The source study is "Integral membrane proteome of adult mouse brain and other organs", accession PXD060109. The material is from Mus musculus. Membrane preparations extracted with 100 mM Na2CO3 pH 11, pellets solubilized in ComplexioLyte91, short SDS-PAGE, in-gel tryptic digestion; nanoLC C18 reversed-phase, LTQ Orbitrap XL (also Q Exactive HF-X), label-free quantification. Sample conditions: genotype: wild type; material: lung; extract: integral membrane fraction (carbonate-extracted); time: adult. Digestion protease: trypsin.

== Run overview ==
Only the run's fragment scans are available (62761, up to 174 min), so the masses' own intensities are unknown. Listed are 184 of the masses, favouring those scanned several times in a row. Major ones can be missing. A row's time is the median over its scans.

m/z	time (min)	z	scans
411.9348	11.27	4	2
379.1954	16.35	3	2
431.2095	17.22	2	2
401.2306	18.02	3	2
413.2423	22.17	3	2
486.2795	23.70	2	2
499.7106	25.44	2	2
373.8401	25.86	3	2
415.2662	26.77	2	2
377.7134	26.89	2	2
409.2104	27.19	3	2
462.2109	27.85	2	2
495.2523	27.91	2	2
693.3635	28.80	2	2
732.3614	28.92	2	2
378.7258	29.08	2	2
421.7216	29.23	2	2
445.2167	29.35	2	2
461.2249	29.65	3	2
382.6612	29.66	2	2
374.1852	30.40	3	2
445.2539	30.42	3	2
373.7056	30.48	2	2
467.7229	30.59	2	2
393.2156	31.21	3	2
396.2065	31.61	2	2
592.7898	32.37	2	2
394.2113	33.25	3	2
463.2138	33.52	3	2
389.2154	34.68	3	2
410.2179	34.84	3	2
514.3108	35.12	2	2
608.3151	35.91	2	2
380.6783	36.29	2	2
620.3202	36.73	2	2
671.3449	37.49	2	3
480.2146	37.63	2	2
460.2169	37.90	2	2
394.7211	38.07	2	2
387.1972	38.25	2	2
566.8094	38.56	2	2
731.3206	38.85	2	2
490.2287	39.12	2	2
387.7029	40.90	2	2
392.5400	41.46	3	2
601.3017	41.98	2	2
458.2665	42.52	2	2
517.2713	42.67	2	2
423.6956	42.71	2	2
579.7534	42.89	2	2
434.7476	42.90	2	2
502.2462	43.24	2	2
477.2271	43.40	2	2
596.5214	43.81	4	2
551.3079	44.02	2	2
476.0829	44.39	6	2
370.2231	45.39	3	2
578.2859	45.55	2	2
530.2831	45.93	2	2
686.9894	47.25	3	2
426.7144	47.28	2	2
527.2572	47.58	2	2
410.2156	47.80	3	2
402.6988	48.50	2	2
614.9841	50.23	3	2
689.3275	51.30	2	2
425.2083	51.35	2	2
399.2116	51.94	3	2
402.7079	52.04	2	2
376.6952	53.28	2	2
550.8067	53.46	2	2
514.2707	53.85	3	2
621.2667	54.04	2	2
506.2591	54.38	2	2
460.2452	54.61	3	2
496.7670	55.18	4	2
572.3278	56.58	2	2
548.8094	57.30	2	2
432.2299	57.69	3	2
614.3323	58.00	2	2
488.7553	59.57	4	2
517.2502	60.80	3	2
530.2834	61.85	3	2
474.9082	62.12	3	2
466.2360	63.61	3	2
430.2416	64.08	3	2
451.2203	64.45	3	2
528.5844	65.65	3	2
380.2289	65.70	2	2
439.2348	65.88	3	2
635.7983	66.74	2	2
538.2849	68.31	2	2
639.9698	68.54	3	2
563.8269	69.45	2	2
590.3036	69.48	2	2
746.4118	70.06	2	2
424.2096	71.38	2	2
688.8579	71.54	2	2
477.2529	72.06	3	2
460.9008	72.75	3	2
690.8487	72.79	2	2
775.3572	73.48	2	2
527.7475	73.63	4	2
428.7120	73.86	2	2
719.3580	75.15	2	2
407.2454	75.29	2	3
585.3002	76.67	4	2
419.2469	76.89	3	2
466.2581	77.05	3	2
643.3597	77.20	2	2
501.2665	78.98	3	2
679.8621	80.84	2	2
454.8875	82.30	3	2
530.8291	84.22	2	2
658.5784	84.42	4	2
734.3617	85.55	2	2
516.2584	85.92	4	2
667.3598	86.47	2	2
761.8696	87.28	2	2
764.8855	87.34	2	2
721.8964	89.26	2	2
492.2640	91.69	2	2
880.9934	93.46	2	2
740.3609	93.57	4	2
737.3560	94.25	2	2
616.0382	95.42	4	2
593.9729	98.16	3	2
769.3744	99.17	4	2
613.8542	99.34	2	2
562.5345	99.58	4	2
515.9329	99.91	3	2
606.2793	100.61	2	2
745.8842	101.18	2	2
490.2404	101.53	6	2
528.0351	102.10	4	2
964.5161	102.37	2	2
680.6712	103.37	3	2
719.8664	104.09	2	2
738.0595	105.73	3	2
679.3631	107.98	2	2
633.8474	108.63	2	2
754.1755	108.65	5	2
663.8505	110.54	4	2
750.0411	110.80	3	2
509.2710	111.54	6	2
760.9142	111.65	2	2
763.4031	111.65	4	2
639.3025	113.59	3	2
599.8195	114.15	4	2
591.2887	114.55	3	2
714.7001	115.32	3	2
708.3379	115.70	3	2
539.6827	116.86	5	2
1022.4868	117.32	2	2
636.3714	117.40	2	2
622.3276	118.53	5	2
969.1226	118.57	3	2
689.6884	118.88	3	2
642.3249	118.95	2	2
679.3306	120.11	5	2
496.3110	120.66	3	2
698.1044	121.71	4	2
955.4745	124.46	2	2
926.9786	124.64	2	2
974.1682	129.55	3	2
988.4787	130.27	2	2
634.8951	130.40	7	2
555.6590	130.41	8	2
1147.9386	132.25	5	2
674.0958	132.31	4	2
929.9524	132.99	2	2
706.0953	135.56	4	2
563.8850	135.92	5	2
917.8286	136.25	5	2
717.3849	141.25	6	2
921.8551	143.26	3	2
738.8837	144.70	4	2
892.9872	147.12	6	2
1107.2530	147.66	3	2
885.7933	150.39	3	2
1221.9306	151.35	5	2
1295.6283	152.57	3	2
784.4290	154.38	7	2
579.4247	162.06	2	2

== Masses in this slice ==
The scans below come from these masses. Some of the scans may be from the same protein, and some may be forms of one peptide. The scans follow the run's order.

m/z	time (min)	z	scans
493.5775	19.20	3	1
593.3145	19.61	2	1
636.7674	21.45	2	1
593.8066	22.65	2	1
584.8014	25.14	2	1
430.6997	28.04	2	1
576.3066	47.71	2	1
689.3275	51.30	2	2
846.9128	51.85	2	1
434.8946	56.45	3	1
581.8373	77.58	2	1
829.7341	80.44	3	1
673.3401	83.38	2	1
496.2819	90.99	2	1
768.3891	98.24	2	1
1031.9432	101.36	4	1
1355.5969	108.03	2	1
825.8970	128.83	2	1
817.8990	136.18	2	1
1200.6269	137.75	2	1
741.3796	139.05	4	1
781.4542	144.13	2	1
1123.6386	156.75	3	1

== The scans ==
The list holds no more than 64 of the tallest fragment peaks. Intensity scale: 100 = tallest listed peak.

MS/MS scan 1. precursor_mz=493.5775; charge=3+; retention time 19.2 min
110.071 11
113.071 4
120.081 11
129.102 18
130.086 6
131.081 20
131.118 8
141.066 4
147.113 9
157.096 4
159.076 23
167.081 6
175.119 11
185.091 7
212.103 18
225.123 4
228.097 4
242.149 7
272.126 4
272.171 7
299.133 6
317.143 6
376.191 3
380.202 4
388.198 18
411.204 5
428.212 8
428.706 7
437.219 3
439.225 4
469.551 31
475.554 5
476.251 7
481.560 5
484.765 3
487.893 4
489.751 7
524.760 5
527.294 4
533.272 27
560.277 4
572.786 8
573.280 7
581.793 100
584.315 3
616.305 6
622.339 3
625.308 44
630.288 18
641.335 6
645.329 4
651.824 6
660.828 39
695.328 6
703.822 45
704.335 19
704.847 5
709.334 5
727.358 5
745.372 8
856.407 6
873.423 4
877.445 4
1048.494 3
Matched peaks: 175.119: y1 +R; 272.171: y2 +P; 877.445: y8; 439.225: y8^2; 489.751: y9^2 +T; 533.272: y10^2 +S; 581.793: y11^2 +P; 625.308: y12^2 +S; 660.828: y13^2 +A; 704.335: y14^2 +S; 159.076: b2 +AS; 317.143: b4 +AS; 1048.494: y10-17; 572.786: y11-18^2; 573.280: y11-17^2; 616.305: y12-18^2; 651.824: y13-18^2; 141.066: b2-18; 212.103: b3-18; 299.133: b4-18; 131.081: a2; 157.096: int(SP-28); 167.081: int(SP-18); 185.091: int(SP); 272.126: int(SPS)
Call: ASASPSTSSTSSRPR, probability 99%
Source protein: Phosphatase and actin regulator (Phactr2, Q91VK6)

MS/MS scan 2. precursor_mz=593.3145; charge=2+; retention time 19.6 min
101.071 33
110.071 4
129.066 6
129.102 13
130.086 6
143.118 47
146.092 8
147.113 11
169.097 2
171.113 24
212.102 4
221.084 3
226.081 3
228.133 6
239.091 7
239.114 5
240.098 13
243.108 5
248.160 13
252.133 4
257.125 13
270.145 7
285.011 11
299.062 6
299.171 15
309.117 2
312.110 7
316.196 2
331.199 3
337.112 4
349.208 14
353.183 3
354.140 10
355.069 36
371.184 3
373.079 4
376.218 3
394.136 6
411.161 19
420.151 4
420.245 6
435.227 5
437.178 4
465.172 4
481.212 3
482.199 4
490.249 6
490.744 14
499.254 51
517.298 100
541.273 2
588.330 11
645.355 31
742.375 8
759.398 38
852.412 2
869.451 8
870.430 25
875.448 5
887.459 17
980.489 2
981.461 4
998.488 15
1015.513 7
Matched peaks: 147.113: y1 +K; 248.160: y2 +T; 349.208: y3 +T; 420.245: y4 +A; 517.298: y5 +P; 588.330: y6 +A; 645.355: y7 +G; 759.398: y8 +N; 887.459: y9 +Q; 1015.513: y10 +Q; 171.113: b2 +AV; 299.171: b3 +Q; 541.273: b5 +QN; 129.102: y1-18; 130.086: y1-17; 331.199: y3-18; 742.375: y8-17; 869.451: y9-18; 870.430: y9-17; 435.227: y9-18^2; 998.488: y10-17; 499.254: y10-18^2; 143.118: a2; 129.066: int(GA); 169.097: int(AP); 228.133: int(VQ); 243.108: int(QN); 252.133: int(PAT-18); 257.125: int(QQ); 270.145: int(PAT); 101.071: imm(Q)
Call: AVQQNGAPATTK, probability 99%
Source protein: Very long chain fatty acid elongase 1 (Elovl1, Q9JLJ5)

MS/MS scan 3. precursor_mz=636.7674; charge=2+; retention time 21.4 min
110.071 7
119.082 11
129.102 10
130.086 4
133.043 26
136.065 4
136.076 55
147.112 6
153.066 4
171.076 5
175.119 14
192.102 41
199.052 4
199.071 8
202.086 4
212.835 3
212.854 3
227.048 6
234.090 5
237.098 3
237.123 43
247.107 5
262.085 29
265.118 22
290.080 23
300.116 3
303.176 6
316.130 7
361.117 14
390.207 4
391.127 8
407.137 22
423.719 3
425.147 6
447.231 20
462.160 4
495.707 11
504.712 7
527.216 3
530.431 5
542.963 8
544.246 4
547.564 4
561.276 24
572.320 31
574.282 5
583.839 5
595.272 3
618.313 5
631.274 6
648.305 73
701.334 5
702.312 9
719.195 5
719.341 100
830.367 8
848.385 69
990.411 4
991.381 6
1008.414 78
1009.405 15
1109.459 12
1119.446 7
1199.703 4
Matched peaks: 175.119: y1 +R; 303.176: y3 +GA; 390.207: y4 +S; 447.231: y5 +G; 561.276: y6 +N; 648.305: y7 +S; 719.341: y8 +A; 848.385: y9 +E; 1008.414: y10 +C(cam); 504.712: y10^2; 1109.459: y11 +T; 265.118: b2 +YT; 425.147: b3 +C(cam); 544.246: y6-17; 631.274: y7-17; 701.334: y8-18; 702.312: y8-17; 830.367: y9-18; 990.411: y10-18; 991.381: y10-17; 495.707: y10-18^2; 247.107: b2-18; 407.137: b3-18; 237.123: a2; 234.090: int(TC(cam)-28); 262.085: int(TC(cam)); 290.080: int(C(cam)E); 361.117: int(C(cam)EA); 391.127: int(TC(cam)E); 133.043: imm(C(cam)); 136.076: imm(Y)
Call: YTC(cam)EASNGSGAR, probability 99%
Source protein: Myosin light chain kinase, smooth muscle (Mylk, Q6PDN3)

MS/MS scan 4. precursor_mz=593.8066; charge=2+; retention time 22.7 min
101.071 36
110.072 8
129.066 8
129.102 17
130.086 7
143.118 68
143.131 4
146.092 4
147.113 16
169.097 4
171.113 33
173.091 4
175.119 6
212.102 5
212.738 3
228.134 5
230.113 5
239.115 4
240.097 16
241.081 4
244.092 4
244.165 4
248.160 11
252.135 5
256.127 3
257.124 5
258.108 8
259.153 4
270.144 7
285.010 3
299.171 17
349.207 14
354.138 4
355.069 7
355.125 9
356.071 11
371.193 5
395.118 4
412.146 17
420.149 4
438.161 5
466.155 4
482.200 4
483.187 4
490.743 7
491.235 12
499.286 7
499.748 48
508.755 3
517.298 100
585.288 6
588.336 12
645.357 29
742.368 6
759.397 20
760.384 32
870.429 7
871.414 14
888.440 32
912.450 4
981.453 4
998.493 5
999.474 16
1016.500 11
Against scan 2, the neutral mass is about 0.98 Da heavier. Shared peaks include that scan's b2, b3, y1, y2, y3, y5, y6 and y7. Moved by the same mass: that scan's y8 to 760.384, y9 to 888.440, y10 to 1016.500.
Matched peaks: 147.113: y1 +K; 248.160: y2 +T; 349.207: y3 +T; 517.298: y5 +PA; 588.336: y6 +A; 645.357: y7 +G; 760.384: y8 +N(deam); 888.440: y9 +Q; 1016.500: y10 +Q; 508.755: y10^2; 171.113: b2 +AV; 299.171: b3 +Q; 129.102: y1-18; 130.086: y1-17; 499.286: y5-18; 742.368: y8-18; 870.429: y9-18; 871.414: y9-17; 998.493: y10-18; 999.474: y10-17; 499.748: y10-18^2; 143.118: a2; 585.288: precursor-17^2; 129.066: int(GA); 169.097: int(AP); 173.091: int(AT); 228.134: int(VQ); 244.092: int(QN(deam)); 252.135: int(PAT-18); 257.124: int(QQ); 270.144: int(PAT); 371.193: int(PATT); 101.071: imm(Q)
Call: AVQQN(deam)GAPATTK, probability 95%
Source protein: Very long chain fatty acid elongase 1 (Elovl1, Q9JLJ5)

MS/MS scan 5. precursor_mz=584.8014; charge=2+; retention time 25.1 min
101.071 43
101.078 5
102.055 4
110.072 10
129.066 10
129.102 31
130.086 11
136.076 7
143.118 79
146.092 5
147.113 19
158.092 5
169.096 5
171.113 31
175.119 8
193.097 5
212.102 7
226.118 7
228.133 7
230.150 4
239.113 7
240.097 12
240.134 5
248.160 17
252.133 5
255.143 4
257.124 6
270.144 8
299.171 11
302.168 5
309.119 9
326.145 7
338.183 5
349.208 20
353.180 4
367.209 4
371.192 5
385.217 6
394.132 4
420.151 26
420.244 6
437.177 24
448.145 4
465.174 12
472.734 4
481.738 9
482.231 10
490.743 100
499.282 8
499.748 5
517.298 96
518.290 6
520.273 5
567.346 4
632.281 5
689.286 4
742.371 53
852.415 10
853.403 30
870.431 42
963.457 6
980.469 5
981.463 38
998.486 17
Against scan 2, this peptide measures about 17.03 Da lighter. Shared peaks include scan 2's b2, b3, y1, y2, y3, y4 and y5. Moved by the same mass: scan 2's y8 to 742.371, y9 to 870.431, y10 to 998.486.
Matched peaks: 147.113: y1 +K; 248.160: y2 +T; 349.208: y3 +T; 420.244: y4 +A; 517.298: y5 +P; 742.371: y8 +N(-nh3)GA; 870.431: y9 +Q; 998.486: y10 +Q; 499.748: y10^2; 171.113: b2 +AV; 299.171: b3 +Q; 129.102: y1-18; 130.086: y1-17; 230.150: y2-18; 499.282: y5-18; 852.415: y9-18; 853.403: y9-17; 980.469: y10-18; 981.463: y10-17; 490.743: y10-18^2; 143.118: a2; 129.066: int(GA); 169.096: int(AP); 226.118: int(GAP); 228.133: int(VQ); 240.134: int(APA); 252.133: int(PAT-18); 257.124: int(QQ); 270.144: int(PAT); 371.192: int(PATT); 101.071: imm(Q)
Call: AVQQN(-nh3)GAPATTK, probability 70%
Source protein: Very long chain fatty acid elongase 1 (Elovl1, Q9JLJ5), if the peptide is right

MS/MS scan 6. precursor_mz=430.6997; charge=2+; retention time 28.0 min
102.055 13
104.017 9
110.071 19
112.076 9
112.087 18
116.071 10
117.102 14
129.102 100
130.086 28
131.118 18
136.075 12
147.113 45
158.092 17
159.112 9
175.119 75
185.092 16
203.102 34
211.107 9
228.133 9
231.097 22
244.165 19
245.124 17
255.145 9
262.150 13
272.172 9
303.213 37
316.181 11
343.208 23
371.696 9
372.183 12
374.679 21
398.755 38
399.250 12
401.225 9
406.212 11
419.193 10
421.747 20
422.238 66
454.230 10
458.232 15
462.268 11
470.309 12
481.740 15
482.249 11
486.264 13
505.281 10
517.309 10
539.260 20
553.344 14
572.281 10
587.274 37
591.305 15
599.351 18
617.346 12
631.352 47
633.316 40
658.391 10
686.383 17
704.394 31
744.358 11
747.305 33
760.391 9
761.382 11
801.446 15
Matched peaks: 175.119: y1 +R; 272.172: y2 +P; 343.208: y3 +A; 458.232: y4 +D; 587.274: y5 +E; 747.305: y6 +C(cam); 158.092: y1-17; 255.145: y2-17; 102.055: imm(E); 112.087: imm(R-17)
Call: LC(cam)EDAPR, probability 99%
Source protein: Myosin light chain kinase, smooth muscle (Mylk, Q6PDN3)

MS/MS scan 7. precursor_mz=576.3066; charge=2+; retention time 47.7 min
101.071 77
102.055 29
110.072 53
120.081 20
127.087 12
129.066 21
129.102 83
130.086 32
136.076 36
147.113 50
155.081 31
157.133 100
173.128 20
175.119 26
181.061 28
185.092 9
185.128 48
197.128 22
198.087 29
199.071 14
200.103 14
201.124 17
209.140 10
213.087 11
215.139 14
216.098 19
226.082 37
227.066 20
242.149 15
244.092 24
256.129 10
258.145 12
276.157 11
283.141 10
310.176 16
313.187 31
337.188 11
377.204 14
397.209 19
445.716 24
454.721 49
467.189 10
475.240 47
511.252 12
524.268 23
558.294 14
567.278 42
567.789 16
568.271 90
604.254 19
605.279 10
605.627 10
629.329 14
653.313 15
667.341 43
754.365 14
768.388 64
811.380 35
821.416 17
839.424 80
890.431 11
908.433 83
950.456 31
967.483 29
Matched peaks: 147.113: y1 +K; 310.176: y2 +Y; 397.209: y3 +S; 511.252: y4 +N; 568.271: y5 +G; 667.341: y6 +V; 768.388: y7 +T; 839.424: y8 +A; 967.483: y9 +Q; 185.128: b2 +AL; 313.187: b3 +Q; 129.102: y1-18; 130.086: y1-17; 821.416: y8-18; 950.456: y9-17; 475.240: y9-18^2; 157.133: a2; 567.789: precursor-17^2; 173.128: int(TV-28); 200.103: int(QA); 201.124: int(TV); 242.149: int(LQ); 258.145: int(TVG); 101.071: imm(Q); 136.076: imm(Y)
Call: ALQATVGNSYK, probability 99%
Source protein: Lysosome-associated membrane glycoprotein 1 (Lamp1, P11438)
Probable co-eluting peptide: QDPGTEFTEK, charge 2, m/z 576.26; its peaks: 244.092: b2; 276.157: y2; 377.204: y3; 524.268: y4; 653.313: y5; 754.365: y6; 811.380: y7; 908.433: y8

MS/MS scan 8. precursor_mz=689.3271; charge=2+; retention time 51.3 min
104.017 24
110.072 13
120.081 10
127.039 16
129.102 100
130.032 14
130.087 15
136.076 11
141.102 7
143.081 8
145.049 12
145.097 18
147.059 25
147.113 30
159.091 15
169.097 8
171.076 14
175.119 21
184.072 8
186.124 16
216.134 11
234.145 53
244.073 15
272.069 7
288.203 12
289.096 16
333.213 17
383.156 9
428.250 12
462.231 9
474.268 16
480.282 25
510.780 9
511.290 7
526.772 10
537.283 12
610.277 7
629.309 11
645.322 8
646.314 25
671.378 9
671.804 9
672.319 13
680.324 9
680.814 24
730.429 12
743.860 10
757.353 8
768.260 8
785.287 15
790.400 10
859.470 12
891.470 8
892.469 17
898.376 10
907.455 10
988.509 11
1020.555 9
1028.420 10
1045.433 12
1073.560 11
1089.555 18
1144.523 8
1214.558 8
Matched peaks: 147.113: y1 +K; 234.145: y2 +S; 333.213: y3 +V; 480.282: y4 +F; 730.429: y6 +HI; 859.470: y7 +E; 988.509: y8 +E; 1089.555: y9 +T; 289.096: b2 +C(pam)N; 785.287: b6; 898.376: b7 +I; 1045.433: b8 +F; 129.102: y1-18; 130.087: y1-17; 216.134: y2-18; 272.069: b2-17; 768.260: b6-17; 1028.420: b8-17; 147.059: a1; 680.324: precursor-18^2; 680.814: precursor-17^2; 110.072: imm(H); 120.081: imm(F)
Call: C(pam)NTEEHIFVSK, probability 70%
Source protein: Lysosome-associated membrane glycoprotein 1 (Lamp1, P11438), if the peptide is right

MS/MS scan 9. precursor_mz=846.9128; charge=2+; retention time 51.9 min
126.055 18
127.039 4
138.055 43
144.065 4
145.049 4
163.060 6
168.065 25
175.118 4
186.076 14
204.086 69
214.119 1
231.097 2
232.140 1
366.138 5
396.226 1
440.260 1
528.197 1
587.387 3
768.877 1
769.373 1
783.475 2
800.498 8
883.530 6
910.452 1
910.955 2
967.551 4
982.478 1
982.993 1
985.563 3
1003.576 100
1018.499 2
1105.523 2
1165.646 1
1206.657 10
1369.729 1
Matched peaks: 175.118: y1 +R; 587.387: y5; 214.119: b2 +NV; 396.226: b4-18; 138.055: ox HexNAc fragment; 144.065: ox HexNAc fragment; 168.065: ox HexNAc-2H2O; 186.076: ox HexNAc-H2O; 204.086: ox HexNAc; 366.138: ox HexHexNAc; 528.197: ox Hex2HexNAc; 800.498: Y0; 1003.576: Y1; 1206.657: Y2
Call: N(HexNAc2Hex3)VTVVLR, probability 90%
Source protein: Lysosome-associated membrane glycoprotein 1 (Lamp1, P11438)

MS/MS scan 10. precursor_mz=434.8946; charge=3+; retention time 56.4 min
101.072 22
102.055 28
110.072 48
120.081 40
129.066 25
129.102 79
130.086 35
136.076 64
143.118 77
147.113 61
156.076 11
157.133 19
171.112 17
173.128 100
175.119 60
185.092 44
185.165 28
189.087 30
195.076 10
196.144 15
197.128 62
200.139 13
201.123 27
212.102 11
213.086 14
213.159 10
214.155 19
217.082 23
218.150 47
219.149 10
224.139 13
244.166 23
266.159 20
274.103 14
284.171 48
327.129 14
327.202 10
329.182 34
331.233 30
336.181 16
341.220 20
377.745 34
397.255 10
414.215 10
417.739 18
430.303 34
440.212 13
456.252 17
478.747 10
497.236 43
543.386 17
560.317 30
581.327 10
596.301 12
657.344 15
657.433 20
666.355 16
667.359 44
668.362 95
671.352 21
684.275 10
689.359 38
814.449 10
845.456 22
Matched peaks: 147.113: y1 +K; 284.171: y2 +H; 397.255: y3 +I; 560.317: y4 +Y; 689.359: y5 +E; 845.456: y7 +GV; 329.182: b3 +QIS; 129.102: y1-18; 130.086: y1-17; 266.159: y2-18; 671.352: y5-18; 336.181: y5-18^2; 478.747: y8-18^2; 224.139: b2-18; 440.212: b4-18; 497.236: b5-18; 596.301: b6-18; 101.072: a1; 214.155: a2; 274.103: int(SEG); 414.215: int(YIH); 102.055: imm(E); 110.072: imm(H); 136.076: imm(Y)
Call: QISEGVEYIHK, probability 99%
Source protein: Myosin light chain kinase, smooth muscle (Mylk, Q6PDN3)
Probable co-eluting peptide: DPNIVIAK, charge 2, m/z 435.26; its peaks: 213.086: b2; 218.150: y2; 327.129: b3; 331.233: y3; 430.303: y4; 543.386: y5; 657.433: y6

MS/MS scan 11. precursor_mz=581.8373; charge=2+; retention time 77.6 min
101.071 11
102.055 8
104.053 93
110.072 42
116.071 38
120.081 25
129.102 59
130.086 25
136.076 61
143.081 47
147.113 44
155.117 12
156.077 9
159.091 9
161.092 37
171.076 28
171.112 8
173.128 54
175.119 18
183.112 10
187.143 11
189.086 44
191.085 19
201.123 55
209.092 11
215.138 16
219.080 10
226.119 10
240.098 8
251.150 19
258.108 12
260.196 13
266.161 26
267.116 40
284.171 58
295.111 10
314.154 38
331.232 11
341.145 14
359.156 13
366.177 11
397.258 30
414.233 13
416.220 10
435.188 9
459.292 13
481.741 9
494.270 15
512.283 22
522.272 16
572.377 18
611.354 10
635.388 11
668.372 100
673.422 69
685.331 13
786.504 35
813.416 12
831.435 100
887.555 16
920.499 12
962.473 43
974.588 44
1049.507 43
Matched peaks: 147.113: y1 +K; 260.196: y2 +L; 331.232: y3 +A; 459.292: y4 +Q; 572.377: y5 +L; 673.422: y6 +T; 786.504: y7 +I; 887.555: y8 +T; 974.588: y9 +S; 189.086: b2 +ST; 129.102: y1-18; 130.086: y1-17; 171.076: b2-18; 258.108: b3-18; 359.156: b4-18; 161.092: a2; 414.233: int(TLQA); 101.071: imm(Q)
Call: STSTITLQALK, probability 99%
Source protein: Myosin light chain kinase, smooth muscle (Mylk, Q6PDN3)

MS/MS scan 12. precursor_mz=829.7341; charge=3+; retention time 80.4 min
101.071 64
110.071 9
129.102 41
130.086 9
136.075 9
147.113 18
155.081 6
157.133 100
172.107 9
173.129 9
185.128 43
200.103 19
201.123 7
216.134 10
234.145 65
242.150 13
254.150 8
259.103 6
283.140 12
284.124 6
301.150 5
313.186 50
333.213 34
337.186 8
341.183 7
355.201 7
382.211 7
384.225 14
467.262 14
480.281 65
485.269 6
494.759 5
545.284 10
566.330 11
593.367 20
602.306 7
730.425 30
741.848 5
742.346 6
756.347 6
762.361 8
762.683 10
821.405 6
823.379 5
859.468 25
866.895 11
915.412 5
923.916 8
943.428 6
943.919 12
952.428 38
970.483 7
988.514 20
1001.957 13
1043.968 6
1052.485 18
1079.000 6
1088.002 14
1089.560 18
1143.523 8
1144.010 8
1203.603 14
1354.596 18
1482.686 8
Against scan 7, this peptide measures about 1335.58 Da heavier. The peaks in common include scan 7's b2, b3 and y1.
Matched peaks: 147.113: y1 +K; 234.145: y2 +S; 333.213: y3 +V; 480.281: y4 +F; 593.367: y5 +I; 730.425: y6 +H; 859.468: y7 +E; 988.514: y8 +E; 494.759: y8^2; 1089.560: y9 +T; 545.284: y9^2; 1203.603: y10 +N; 602.306: y10^2; 1354.596: y11 +C(triox); 1482.686: y12 +K; 741.848: y12^2; 823.379: y13^2 +Y; 866.895: y14^2 +S; 923.916: y15^2 +N; 952.428: y16^2 +G; 1001.957: y17^2 +V; 1052.485: y18^2 +T; 1088.002: y19^2 +A; 185.128: b2 +AL; 313.186: b3 +Q; 384.225: b4 +A; 485.269: b5 +T; 129.102: y1-18; 130.086: y1-17; 216.134: y2-18; 915.412: y15-17^2; 943.428: y16-18^2; 943.919: y16-17^2; 1043.968: y18-17^2; 1079.000: y19-18^2; 1143.523: y20-17^2; 467.262: b5-18; 566.330: b6-18; 157.133: a2; 172.107: int(QA-28); 173.129: int(TV-28); 200.103: int(QA); 201.123: int(TV); 242.150: int(LQ); 259.103: int(GNS); 283.140: int(QAT-18); 301.150: int(QAT); 101.071: imm(Q); 110.071: imm(H); 136.075: imm(Y); 742.346: y12^2 iso1
Call: ALQATVGNSYKC(triox)NTEEHIFVSK, probability 90%
Source protein: Lysosome-associated membrane glycoprotein 1 (Lamp1, P11438)

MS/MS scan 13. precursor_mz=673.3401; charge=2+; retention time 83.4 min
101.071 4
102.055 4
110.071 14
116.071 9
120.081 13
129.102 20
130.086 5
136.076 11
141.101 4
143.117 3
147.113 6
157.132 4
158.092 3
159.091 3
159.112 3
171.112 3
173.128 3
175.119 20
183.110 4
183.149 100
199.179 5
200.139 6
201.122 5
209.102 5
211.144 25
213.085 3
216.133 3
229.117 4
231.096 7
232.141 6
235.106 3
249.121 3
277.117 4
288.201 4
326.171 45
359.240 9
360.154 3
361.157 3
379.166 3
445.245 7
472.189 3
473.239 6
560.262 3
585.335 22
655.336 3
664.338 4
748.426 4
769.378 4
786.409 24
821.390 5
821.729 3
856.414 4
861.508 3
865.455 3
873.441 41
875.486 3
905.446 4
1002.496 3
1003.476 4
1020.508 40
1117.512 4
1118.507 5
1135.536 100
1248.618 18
Matched peaks: 175.119: y1 +R; 288.201: y2 +L; 359.240: y3 +A; 585.335: y5 +PE; 786.409: y7 +NS; 873.441: y8 +S; 1020.508: y9 +F; 1135.536: y10 +D; 1248.618: y11 +I; 211.144: b2 +PI; 326.171: b3 +D; 473.239: b4 +F; 158.092: y1-17; 655.336: y6-17; 769.378: y7-17; 856.414: y8-17; 1002.496: y9-18; 1003.476: y9-17; 1118.507: y10-17; 183.149: a2; 445.245: a4; 664.338: precursor-18^2; 201.122: int(ID-28); 229.117: int(ID); 235.106: int(FS); 102.055: imm(E); 120.081: imm(F)
Call: PIDFSNSPEALR, probability 99%
Source protein: Very long chain fatty acid elongase 1 (Elovl1, Q9JLJ5)

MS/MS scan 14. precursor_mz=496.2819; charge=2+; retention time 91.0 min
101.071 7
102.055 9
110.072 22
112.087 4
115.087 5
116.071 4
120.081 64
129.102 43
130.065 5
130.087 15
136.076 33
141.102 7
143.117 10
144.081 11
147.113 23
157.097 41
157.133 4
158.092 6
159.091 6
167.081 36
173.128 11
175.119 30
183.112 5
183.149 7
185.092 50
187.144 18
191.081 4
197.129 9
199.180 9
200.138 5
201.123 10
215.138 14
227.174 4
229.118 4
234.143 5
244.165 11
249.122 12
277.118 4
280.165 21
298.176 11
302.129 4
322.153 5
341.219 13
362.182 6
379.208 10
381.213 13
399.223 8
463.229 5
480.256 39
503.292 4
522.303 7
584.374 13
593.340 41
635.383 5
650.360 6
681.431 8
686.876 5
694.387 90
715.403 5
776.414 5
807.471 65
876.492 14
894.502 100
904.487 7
Matched peaks: 175.119: y1 +R; 379.208: y3 +FG; 480.256: y4 +T; 593.340: y5 +I; 694.387: y6 +T; 807.471: y7 +L; 894.502: y8 +S; 185.092: b2 +PS; 298.176: b3 +L; 399.223: b4 +T; 158.092: y1-17; 362.182: y3-17; 463.229: y4-17; 876.492: y8-18; 167.081: b2-18; 280.165: b3-18; 381.213: b4-18; 157.097: a2; 173.128: int(SL-28); 183.112: int(SL-18); 187.144: int(LT-28); 197.129: int(LT-18); 201.123: int(SL); 215.138: int(LT); 249.122: int(TF); 112.087: imm(R-17); 120.081: imm(F)
Call: PSLTITFGR, probability 99%
Source protein: Lysosome-associated membrane glycoprotein 1 (Lamp1, P11438)

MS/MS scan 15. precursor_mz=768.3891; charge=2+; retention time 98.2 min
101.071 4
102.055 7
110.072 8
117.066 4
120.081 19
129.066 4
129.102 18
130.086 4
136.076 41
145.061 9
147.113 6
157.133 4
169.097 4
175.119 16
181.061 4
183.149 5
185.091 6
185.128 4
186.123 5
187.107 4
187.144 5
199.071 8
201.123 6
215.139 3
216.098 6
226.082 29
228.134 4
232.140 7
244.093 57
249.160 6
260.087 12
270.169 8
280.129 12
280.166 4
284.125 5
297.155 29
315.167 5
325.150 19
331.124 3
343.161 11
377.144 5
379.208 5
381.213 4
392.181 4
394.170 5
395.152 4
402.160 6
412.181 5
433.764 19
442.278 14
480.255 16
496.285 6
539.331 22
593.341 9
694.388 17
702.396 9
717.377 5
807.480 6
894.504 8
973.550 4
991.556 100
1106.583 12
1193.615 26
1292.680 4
Against scan 14, this peptide measures about 544.21 Da heavier. Shared peaks include that scan's y1, y3, y4, y5, y6 and y8.
Matched peaks: 175.119: y1 +R; 232.140: y2 +G; 379.208: y3 +F; 480.255: y4 +T; 593.341: y5 +I; 694.388: y6 +T; 894.504: y8 +SL; 991.556: y9 +P; 496.285: y9^2; 1106.583: y10 +D; 1193.615: y11 +S; 1292.680: y12 +V; 244.093: b2 +EN; 343.161: b3 +V; 973.550: y9-18; 226.082: b2-18; 325.150: b3-18; 412.181: b4-18; 102.055: a1; 216.098: a2; 315.167: a3; 169.097: int(VS-18); 185.091: int(PS); 187.107: int(VS); 187.144: int(LT-28); 201.123: int(SL); 215.139: int(LT); 120.081: imm(F)
Call: ENVSDPSLTITFGR, probability 99%
Source protein: Lysosome-associated membrane glycoprotein 1 (Lamp1, P11438)

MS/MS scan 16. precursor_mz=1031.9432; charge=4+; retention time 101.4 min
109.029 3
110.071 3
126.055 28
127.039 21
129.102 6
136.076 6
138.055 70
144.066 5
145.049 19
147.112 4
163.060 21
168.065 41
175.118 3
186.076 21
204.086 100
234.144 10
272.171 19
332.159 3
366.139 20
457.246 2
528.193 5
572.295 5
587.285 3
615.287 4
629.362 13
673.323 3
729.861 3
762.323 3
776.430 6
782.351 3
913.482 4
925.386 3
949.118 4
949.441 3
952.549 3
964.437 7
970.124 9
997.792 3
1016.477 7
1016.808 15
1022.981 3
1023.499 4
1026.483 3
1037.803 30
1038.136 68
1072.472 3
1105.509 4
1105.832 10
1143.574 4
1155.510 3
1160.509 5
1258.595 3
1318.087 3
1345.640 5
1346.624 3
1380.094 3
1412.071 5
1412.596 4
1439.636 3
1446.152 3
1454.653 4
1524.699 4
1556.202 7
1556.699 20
Matched peaks: 147.112: y1 +K; 234.144: y2 +S; 629.362: y6; 776.430: y7 +F; 913.482: y8 +H; 457.246: y8^2; 1143.574: y10 +TE; 572.295: y10^2; 1258.595: y11 +D; 1345.640: y12 +S; 673.323: y12^2; 729.861: y13^2 +L; 615.287: b5; 762.323: b6 +M(ox); 925.386: b7 +Y; 1072.472: b8 +F; 782.351: b12^2; 129.102: y1-18; 332.159: b3-18; 1155.510: b9-18; 138.055: ox HexNAc fragment; 144.066: ox HexNAc fragment; 168.065: ox HexNAc-2H2O; 186.076: ox HexNAc-H2O; 204.086: ox HexNAc; 366.139: ox HexHexNAc; 528.193: ox Hex2HexNAc; 970.124: Y0^3; 1037.803: Y1^3; 1105.509: Y2^3; 1454.653: Y0^2; 1556.202: Y1^2; 110.071: imm(H); 136.076: imm(Y); 1038.136: Y1^3 iso1; 1556.699: Y1^2 iso1
Call: YSVQHM(ox)YFTYN(HexNAc2Hex5)LSDTEHFPNAISK, probability 90%
Source protein: Lysosome-associated membrane glycoprotein 1 (Lamp1, P11438)

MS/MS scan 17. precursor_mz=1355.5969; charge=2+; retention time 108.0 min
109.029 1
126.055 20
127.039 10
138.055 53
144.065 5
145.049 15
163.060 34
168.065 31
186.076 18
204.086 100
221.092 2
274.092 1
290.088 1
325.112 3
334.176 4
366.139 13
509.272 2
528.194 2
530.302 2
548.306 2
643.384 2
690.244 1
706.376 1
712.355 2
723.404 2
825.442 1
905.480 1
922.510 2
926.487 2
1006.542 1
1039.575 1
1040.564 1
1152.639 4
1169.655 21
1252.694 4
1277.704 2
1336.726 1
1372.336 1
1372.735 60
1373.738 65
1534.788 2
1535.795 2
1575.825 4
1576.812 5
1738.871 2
Matched peaks: 509.272: y4; 723.404: y6 +TL; 221.092: b2 +GY; 334.176: b3 +L; 548.306: b5 +LT; 922.510: b8 +LNF; 706.376: y6-17; 530.302: b5-18; 643.384: b6-18; 905.480: b8-17; 138.055: ox HexNAc fragment; 144.065: ox HexNAc fragment; 168.065: ox HexNAc-2H2O; 186.076: ox HexNAc-H2O; 204.086: ox HexNAc; 366.139: ox HexHexNAc; 528.194: ox Hex2HexNAc; 1169.655: Y0; 1372.735: Y1; 1575.825: Y2; 1373.738: Y1 iso1
Call: GYLLTLN(HexNAc2Hex7)FTK, probability 90%
Source protein: Lysosome-associated membrane glycoprotein 1 (Lamp1, P11438)

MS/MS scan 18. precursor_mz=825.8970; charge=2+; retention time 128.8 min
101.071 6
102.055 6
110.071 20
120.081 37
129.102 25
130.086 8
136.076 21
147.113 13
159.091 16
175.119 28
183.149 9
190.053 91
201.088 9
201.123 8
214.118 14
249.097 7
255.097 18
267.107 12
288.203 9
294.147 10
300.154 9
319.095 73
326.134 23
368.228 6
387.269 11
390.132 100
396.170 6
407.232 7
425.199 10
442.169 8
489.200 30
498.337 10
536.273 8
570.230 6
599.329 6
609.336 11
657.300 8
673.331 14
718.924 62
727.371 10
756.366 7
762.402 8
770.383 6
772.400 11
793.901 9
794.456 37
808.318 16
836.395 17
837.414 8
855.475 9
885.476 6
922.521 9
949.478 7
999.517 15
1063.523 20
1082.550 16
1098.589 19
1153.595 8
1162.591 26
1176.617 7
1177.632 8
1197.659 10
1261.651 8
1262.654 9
Matched peaks: 147.113: y1 +K; 294.147: y2 +M(ox); 407.232: y3 +L; 536.273: y4 +E; 673.331: y5 +H; 836.395: y6 +Y; 949.478: y7 +L; 1063.523: y8 +N; 1162.591: y9 +V; 1261.651: y10 +V; 190.053: b1 +(ac)-M(ox); 319.095: b2 +E; 390.132: b3 +A; 489.200: b4 +V; 129.102: y1-18; 130.086: y1-17; 609.336: y5-64; 772.400: y6-64; 885.476: y7-64; 999.517: y8-64; 1098.589: y9-64; 1197.659: y10-64; 255.097: b2-64; 326.134: b3-64; 425.199: b4-64; 793.901: precursor-64^2; 201.088: int(EA); 214.118: int(VN); 249.097: int(HE-18); 267.107: int(HE); 300.154: int(EAV); 102.055: imm(E); 110.071: imm(H); 136.076: imm(Y); 1262.654: y10 iso1
Call: (ac)-M(ox)EAVVNLYHELM(ox)K, probability 99%
Source protein: Very long chain fatty acid elongase 1 (Elovl1, Q9JLJ5)

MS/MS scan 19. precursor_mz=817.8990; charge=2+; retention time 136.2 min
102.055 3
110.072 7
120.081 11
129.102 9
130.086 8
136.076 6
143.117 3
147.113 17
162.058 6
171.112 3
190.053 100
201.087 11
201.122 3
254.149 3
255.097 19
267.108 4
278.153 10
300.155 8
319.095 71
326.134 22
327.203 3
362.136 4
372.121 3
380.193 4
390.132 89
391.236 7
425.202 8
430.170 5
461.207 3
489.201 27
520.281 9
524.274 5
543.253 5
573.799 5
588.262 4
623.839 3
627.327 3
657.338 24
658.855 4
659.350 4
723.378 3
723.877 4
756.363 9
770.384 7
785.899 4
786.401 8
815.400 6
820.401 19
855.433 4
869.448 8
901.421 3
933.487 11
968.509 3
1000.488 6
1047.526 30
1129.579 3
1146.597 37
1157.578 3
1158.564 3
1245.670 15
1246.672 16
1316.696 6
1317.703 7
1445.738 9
Compared with scan 18, the neutral mass is about 16.00 Da lighter. Recurring here: that scan's b1, b2, b3, b4 and y1. Moved by the same mass: scan 18's y2 to 278.153, y3 to 391.236, y4 to 520.281, y5 to 657.338, y6 to 820.401.
Matched peaks: 147.113: y1 +K; 278.153: y2 +M; 391.236: y3 +L; 520.281: y4 +E; 657.338: y5 +H; 820.401: y6 +Y; 933.487: y7 +L; 1047.526: y8 +N; 524.274: y8^2; 1146.597: y9 +V; 573.799: y9^2; 1245.670: y10 +V; 1316.696: y11 +A; 658.855: y11^2; 1445.738: y12 +E; 723.378: y12^2; 190.053: b1 +(ac)-M(ox); 319.095: b2 +E; 390.132: b3 +A; 489.201: b4 +V; 588.262: b5 +V; 815.400: b7 +NL; 129.102: y1-18; 130.086: y1-17; 1129.579: y9-17; 255.097: b2-64; 326.134: b3-64; 372.121: b3-18; 425.202: b4-64; 162.058: a1; 362.136: a3; 461.207: a4; 785.899: precursor-64^2; 143.117: int(AV-28); 171.112: int(AV); 201.087: int(EA); 267.108: int(HE); 300.155: int(EAV); 327.203: int(VNL); 380.193: int(HEL); 430.170: int(YHE); 543.253: int(LYHE); 102.055: imm(E); 110.072: imm(H); 136.076: imm(Y); 723.877: y12^2 iso1; 786.401: precursor-64^2 iso1; 1246.672: y10 iso1; 1317.703: y11 iso1
Call: (ac)-M(ox)EAVVNLYHELMK, probability 99%
Source protein: Very long chain fatty acid elongase 1 (Elovl1, Q9JLJ5)

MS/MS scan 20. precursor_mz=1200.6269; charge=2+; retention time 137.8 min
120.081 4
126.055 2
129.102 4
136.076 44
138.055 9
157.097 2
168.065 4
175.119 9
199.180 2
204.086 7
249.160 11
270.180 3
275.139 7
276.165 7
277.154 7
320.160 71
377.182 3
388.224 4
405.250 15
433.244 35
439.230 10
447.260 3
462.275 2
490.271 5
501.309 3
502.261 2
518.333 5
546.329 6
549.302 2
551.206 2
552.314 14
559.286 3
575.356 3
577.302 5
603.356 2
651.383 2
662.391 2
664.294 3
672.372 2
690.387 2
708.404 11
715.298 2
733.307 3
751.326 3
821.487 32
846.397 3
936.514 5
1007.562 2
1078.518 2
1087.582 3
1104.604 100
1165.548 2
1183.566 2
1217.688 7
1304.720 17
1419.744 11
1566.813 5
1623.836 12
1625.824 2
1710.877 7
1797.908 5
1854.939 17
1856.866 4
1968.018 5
Matched peaks: 175.119: y1 +R; 276.165: y2 +T; 439.230: y3 +Y; 552.314: y4 +L; 651.383: y5 +V; 708.404: y6 +G; 821.487: y7 +L; 936.514: y8 +D; 1007.562: y9 +A; 1104.604: y10 +P; 1217.688: y11 +I; 1304.720: y12 +S; 1419.744: y13 +D; 1566.813: y14 +F; 1623.836: y15 +G; 1710.877: y16 +S; 1797.908: y17 +S; 1854.939: y18 +G; 1968.018: y19 +I; 157.097: b2 +GV; 320.160: b3 +Y; 433.244: b4 +I; 546.329: b5 +I; 603.356: b6 +G; 690.387: b7 +S; 1183.566: b12; 1087.582: y10-17; 672.372: b7-18; 1078.518: b11-18; 1165.548: b12-18; 129.102: a2; 405.250: a4; 518.333: a5; 575.356: a6; 662.391: a7; 249.160: int(YI-28); 270.180: int(LGV); 277.154: int(YI); 447.260: int(YIIG); 120.081: imm(F); 136.076: imm(Y)
Call: GVYIIGSSGFDSIPADLGVLYTR, probability 99%
Source protein: Saccharopine dehydrogenase-like oxidoreductase (Sccpdh, Q8R127)

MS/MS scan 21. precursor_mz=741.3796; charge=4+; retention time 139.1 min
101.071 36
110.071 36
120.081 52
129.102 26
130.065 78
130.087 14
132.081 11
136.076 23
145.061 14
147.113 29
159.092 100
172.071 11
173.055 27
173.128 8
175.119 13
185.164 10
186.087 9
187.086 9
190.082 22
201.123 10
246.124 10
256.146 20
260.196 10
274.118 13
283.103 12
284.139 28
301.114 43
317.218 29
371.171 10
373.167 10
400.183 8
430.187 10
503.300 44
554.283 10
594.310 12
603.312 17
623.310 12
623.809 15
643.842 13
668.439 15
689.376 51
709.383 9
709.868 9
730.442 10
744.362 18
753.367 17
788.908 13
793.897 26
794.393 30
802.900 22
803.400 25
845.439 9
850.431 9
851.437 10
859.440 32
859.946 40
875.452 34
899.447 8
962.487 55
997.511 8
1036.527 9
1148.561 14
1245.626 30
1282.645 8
Matched peaks: 147.113: y1 +K; 260.196: y2 +I; 317.218: y3 +G; 503.300: y4 +W; 689.376: y5 +W; 875.452: y6 +W; 962.487: y7 +S; 1148.561: y8 +W; 1245.626: y9 +P; 623.310: y9^2; 173.055: b2 +DG; 301.114: b3 +Q; 400.183: b4 +V; 997.511: b9; 753.367: b13^2; 802.900: b14^2 +V; 859.440: b15^2 +L; 129.102: y1-18; 130.087: y1-17; 283.103: b3-18; 744.362: b7-17; 793.897: b14-18^2; 794.393: b14-17^2; 850.431: b15-18^2; 899.447: b16-17^2; 145.061: a2; 173.128: int(VT-28); 186.087: int(GQ); 201.123: int(VT); 246.124: int(WS-28); 256.146: int(PW-28); 274.118: int(WS); 284.139: int(PW); 371.171: int(PWS); 373.167: int(WW); 430.187: int(WWG); 101.071: imm(Q); 110.071: imm(H); 120.081: imm(F); 159.092: imm(W); 623.809: y9^2 iso1; 803.400: b14^2 iso1; 859.946: b15^2 iso1
Call: DGQVTFLHVFHHSVLPWSWWWGIK, probability 99%
Source protein: Very long chain fatty acid elongase 1 (Elovl1, Q9JLJ5)

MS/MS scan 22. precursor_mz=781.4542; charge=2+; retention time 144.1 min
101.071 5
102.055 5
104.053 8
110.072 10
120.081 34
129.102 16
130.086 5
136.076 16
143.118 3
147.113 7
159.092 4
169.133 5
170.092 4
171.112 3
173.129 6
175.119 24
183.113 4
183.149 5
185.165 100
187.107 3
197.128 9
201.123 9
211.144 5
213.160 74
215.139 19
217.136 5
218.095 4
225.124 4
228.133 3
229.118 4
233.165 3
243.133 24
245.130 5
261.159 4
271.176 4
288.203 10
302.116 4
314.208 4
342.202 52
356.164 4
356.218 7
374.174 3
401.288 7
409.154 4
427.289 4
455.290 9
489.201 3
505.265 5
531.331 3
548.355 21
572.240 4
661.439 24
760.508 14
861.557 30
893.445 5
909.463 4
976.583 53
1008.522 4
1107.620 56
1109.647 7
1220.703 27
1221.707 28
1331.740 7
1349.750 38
Matched peaks: 175.119: y1 +R; 288.203: y2 +L; 401.288: y3 +I; 548.355: y4 +F; 661.439: y5 +I; 760.508: y6 +V; 861.557: y7 +T; 976.583: y8 +D; 1107.620: y9 +M; 1220.703: y10 +L; 1349.750: y11 +E; 213.160: b2 +VI; 342.202: b3 +E; 455.290: b4 +L; 271.176: y2-17; 531.331: y4-17; 1331.740: y11-18; 185.165: a2; 314.208: a3; 427.289: a4; 173.129: int(TV-28); 183.113: int(TV-18); 201.123: int(TV); 215.139: int(IE-28); 217.136: int(LM-28); 225.124: int(IE-18); 233.165: int(IF-28); 243.133: int(IE); 245.130: int(LM); 261.159: int(IF); 356.164: int(ELM-18); 356.218: int(IEL); 374.174: int(ELM); 489.201: int(ELMD); 102.055: imm(E); 104.053: imm(M); 120.081: imm(F); 1221.707: y10 iso1
Call: VIELMDTVIFILR, probability 99%
Source protein: Very long chain fatty acid elongase 1 (Elovl1, Q9JLJ5)

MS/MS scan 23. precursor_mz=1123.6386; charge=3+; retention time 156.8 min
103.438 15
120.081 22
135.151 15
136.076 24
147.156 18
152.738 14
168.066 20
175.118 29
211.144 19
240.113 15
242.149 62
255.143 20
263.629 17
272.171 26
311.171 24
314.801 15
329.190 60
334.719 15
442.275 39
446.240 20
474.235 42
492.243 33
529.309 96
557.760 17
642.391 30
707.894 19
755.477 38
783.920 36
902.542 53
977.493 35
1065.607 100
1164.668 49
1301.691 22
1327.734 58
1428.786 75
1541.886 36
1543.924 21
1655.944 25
Matched peaks: 175.118: y1 +R; 272.171: y2 +P; 329.190: y3 +G; 442.275: y4 +L; 529.309: y5 +S; 642.391: y6 +L; 755.477: y7 +I; 902.542: y8 +F; 1065.607: y9 +Y; 1164.668: y10 +V; 1327.734: y11 +Y; 1428.786: y12 +T; 242.149: b2 +IQ; 492.243: b4 +SY; 255.143: y2-17; 311.171: b3-18; 474.235: b4-18; 211.144: int(PL); 120.081: imm(F); 136.076: imm(Y)
Call: IQSYPLMGSPLLITSILLTYVYFILSLGPR, probability 99%
Source protein: Very long chain fatty acid elongase 1 (Elovl1, Q9JLJ5)

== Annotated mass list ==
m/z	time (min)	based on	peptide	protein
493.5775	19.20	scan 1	ASASPSTSSTSSRPR	Phactr2
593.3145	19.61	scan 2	AVQQNGAPATTK	Elovl1
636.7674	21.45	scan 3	YTC(cam)EASNGSGAR	Mylk
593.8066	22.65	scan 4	AVQQN(deam)GAPATTK	Elovl1
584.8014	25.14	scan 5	AVQQN(-nh3)GAPATTK (uncertain)	Elovl1, if the peptide is right
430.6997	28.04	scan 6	LC(cam)EDAPR	Mylk
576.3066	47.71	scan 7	ALQATVGNSYK	Lamp1
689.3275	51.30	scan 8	C(pam)NTEEHIFVSK (uncertain)	Lamp1, if the peptide is right
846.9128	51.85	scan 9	N(HexNAc2Hex3)VTVVLR	Lamp1
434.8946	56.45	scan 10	QISEGVEYIHK	Mylk
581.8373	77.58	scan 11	STSTITLQALK	Mylk
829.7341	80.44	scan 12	ALQATVGNSYKC(triox)NTEEHIFVSK	Lamp1
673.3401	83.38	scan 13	PIDFSNSPEALR	Elovl1
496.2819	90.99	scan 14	PSLTITFGR	Lamp1
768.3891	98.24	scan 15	ENVSDPSLTITFGR	Lamp1
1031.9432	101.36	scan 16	YSVQHM(ox)YFTYN(HexNAc2Hex5)LSDTEHFPNAISK	Lamp1
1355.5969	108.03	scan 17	GYLLTLN(HexNAc2Hex7)FTK	Lamp1
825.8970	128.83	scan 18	(ac)-M(ox)EAVVNLYHELM(ox)K	Elovl1
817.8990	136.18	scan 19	(ac)-M(ox)EAVVNLYHELMK	Elovl1
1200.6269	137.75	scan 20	GVYIIGSSGFDSIPADLGVLYTR	Sccpdh
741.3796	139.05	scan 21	DGQVTFLHVFHHSVLPWSWWWGIK	Elovl1
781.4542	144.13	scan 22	VIELMDTVIFILR	Elovl1
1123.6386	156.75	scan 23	IQSYPLMGSPLLITSILLTYVYFILSLGPR	Elovl1

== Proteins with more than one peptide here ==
- Scans 2, 4, 13, 18, 19, 21, 22 and 23: 6 peptides of Very long chain fatty acid elongase 1 (Elovl1, Q9JLJ5). These scans cover residues 1-13, 19-48, 95-106, 119-131, 134-157 and 264-275 of its 279 residues. Scan 5 may belong here too.
- Scans 3, 6, 10 and 11: 4 peptides of Myosin light chain kinase, smooth muscle (Mylk, Q6PDN3). These scans cover residues 104-115, 314-320, 331-341 and 1590-1600 of its 1941 residues.
- Scans 7, 9, 12, 14, 15, 16 and 17: 7 peptides of Lysosome-associated membrane glycoprotein 1 (Lamp1, P11438). These scans cover residues 77-100, 105-128, 159-165 and 316-337 of its 406 residues. Scan 8 may belong here too.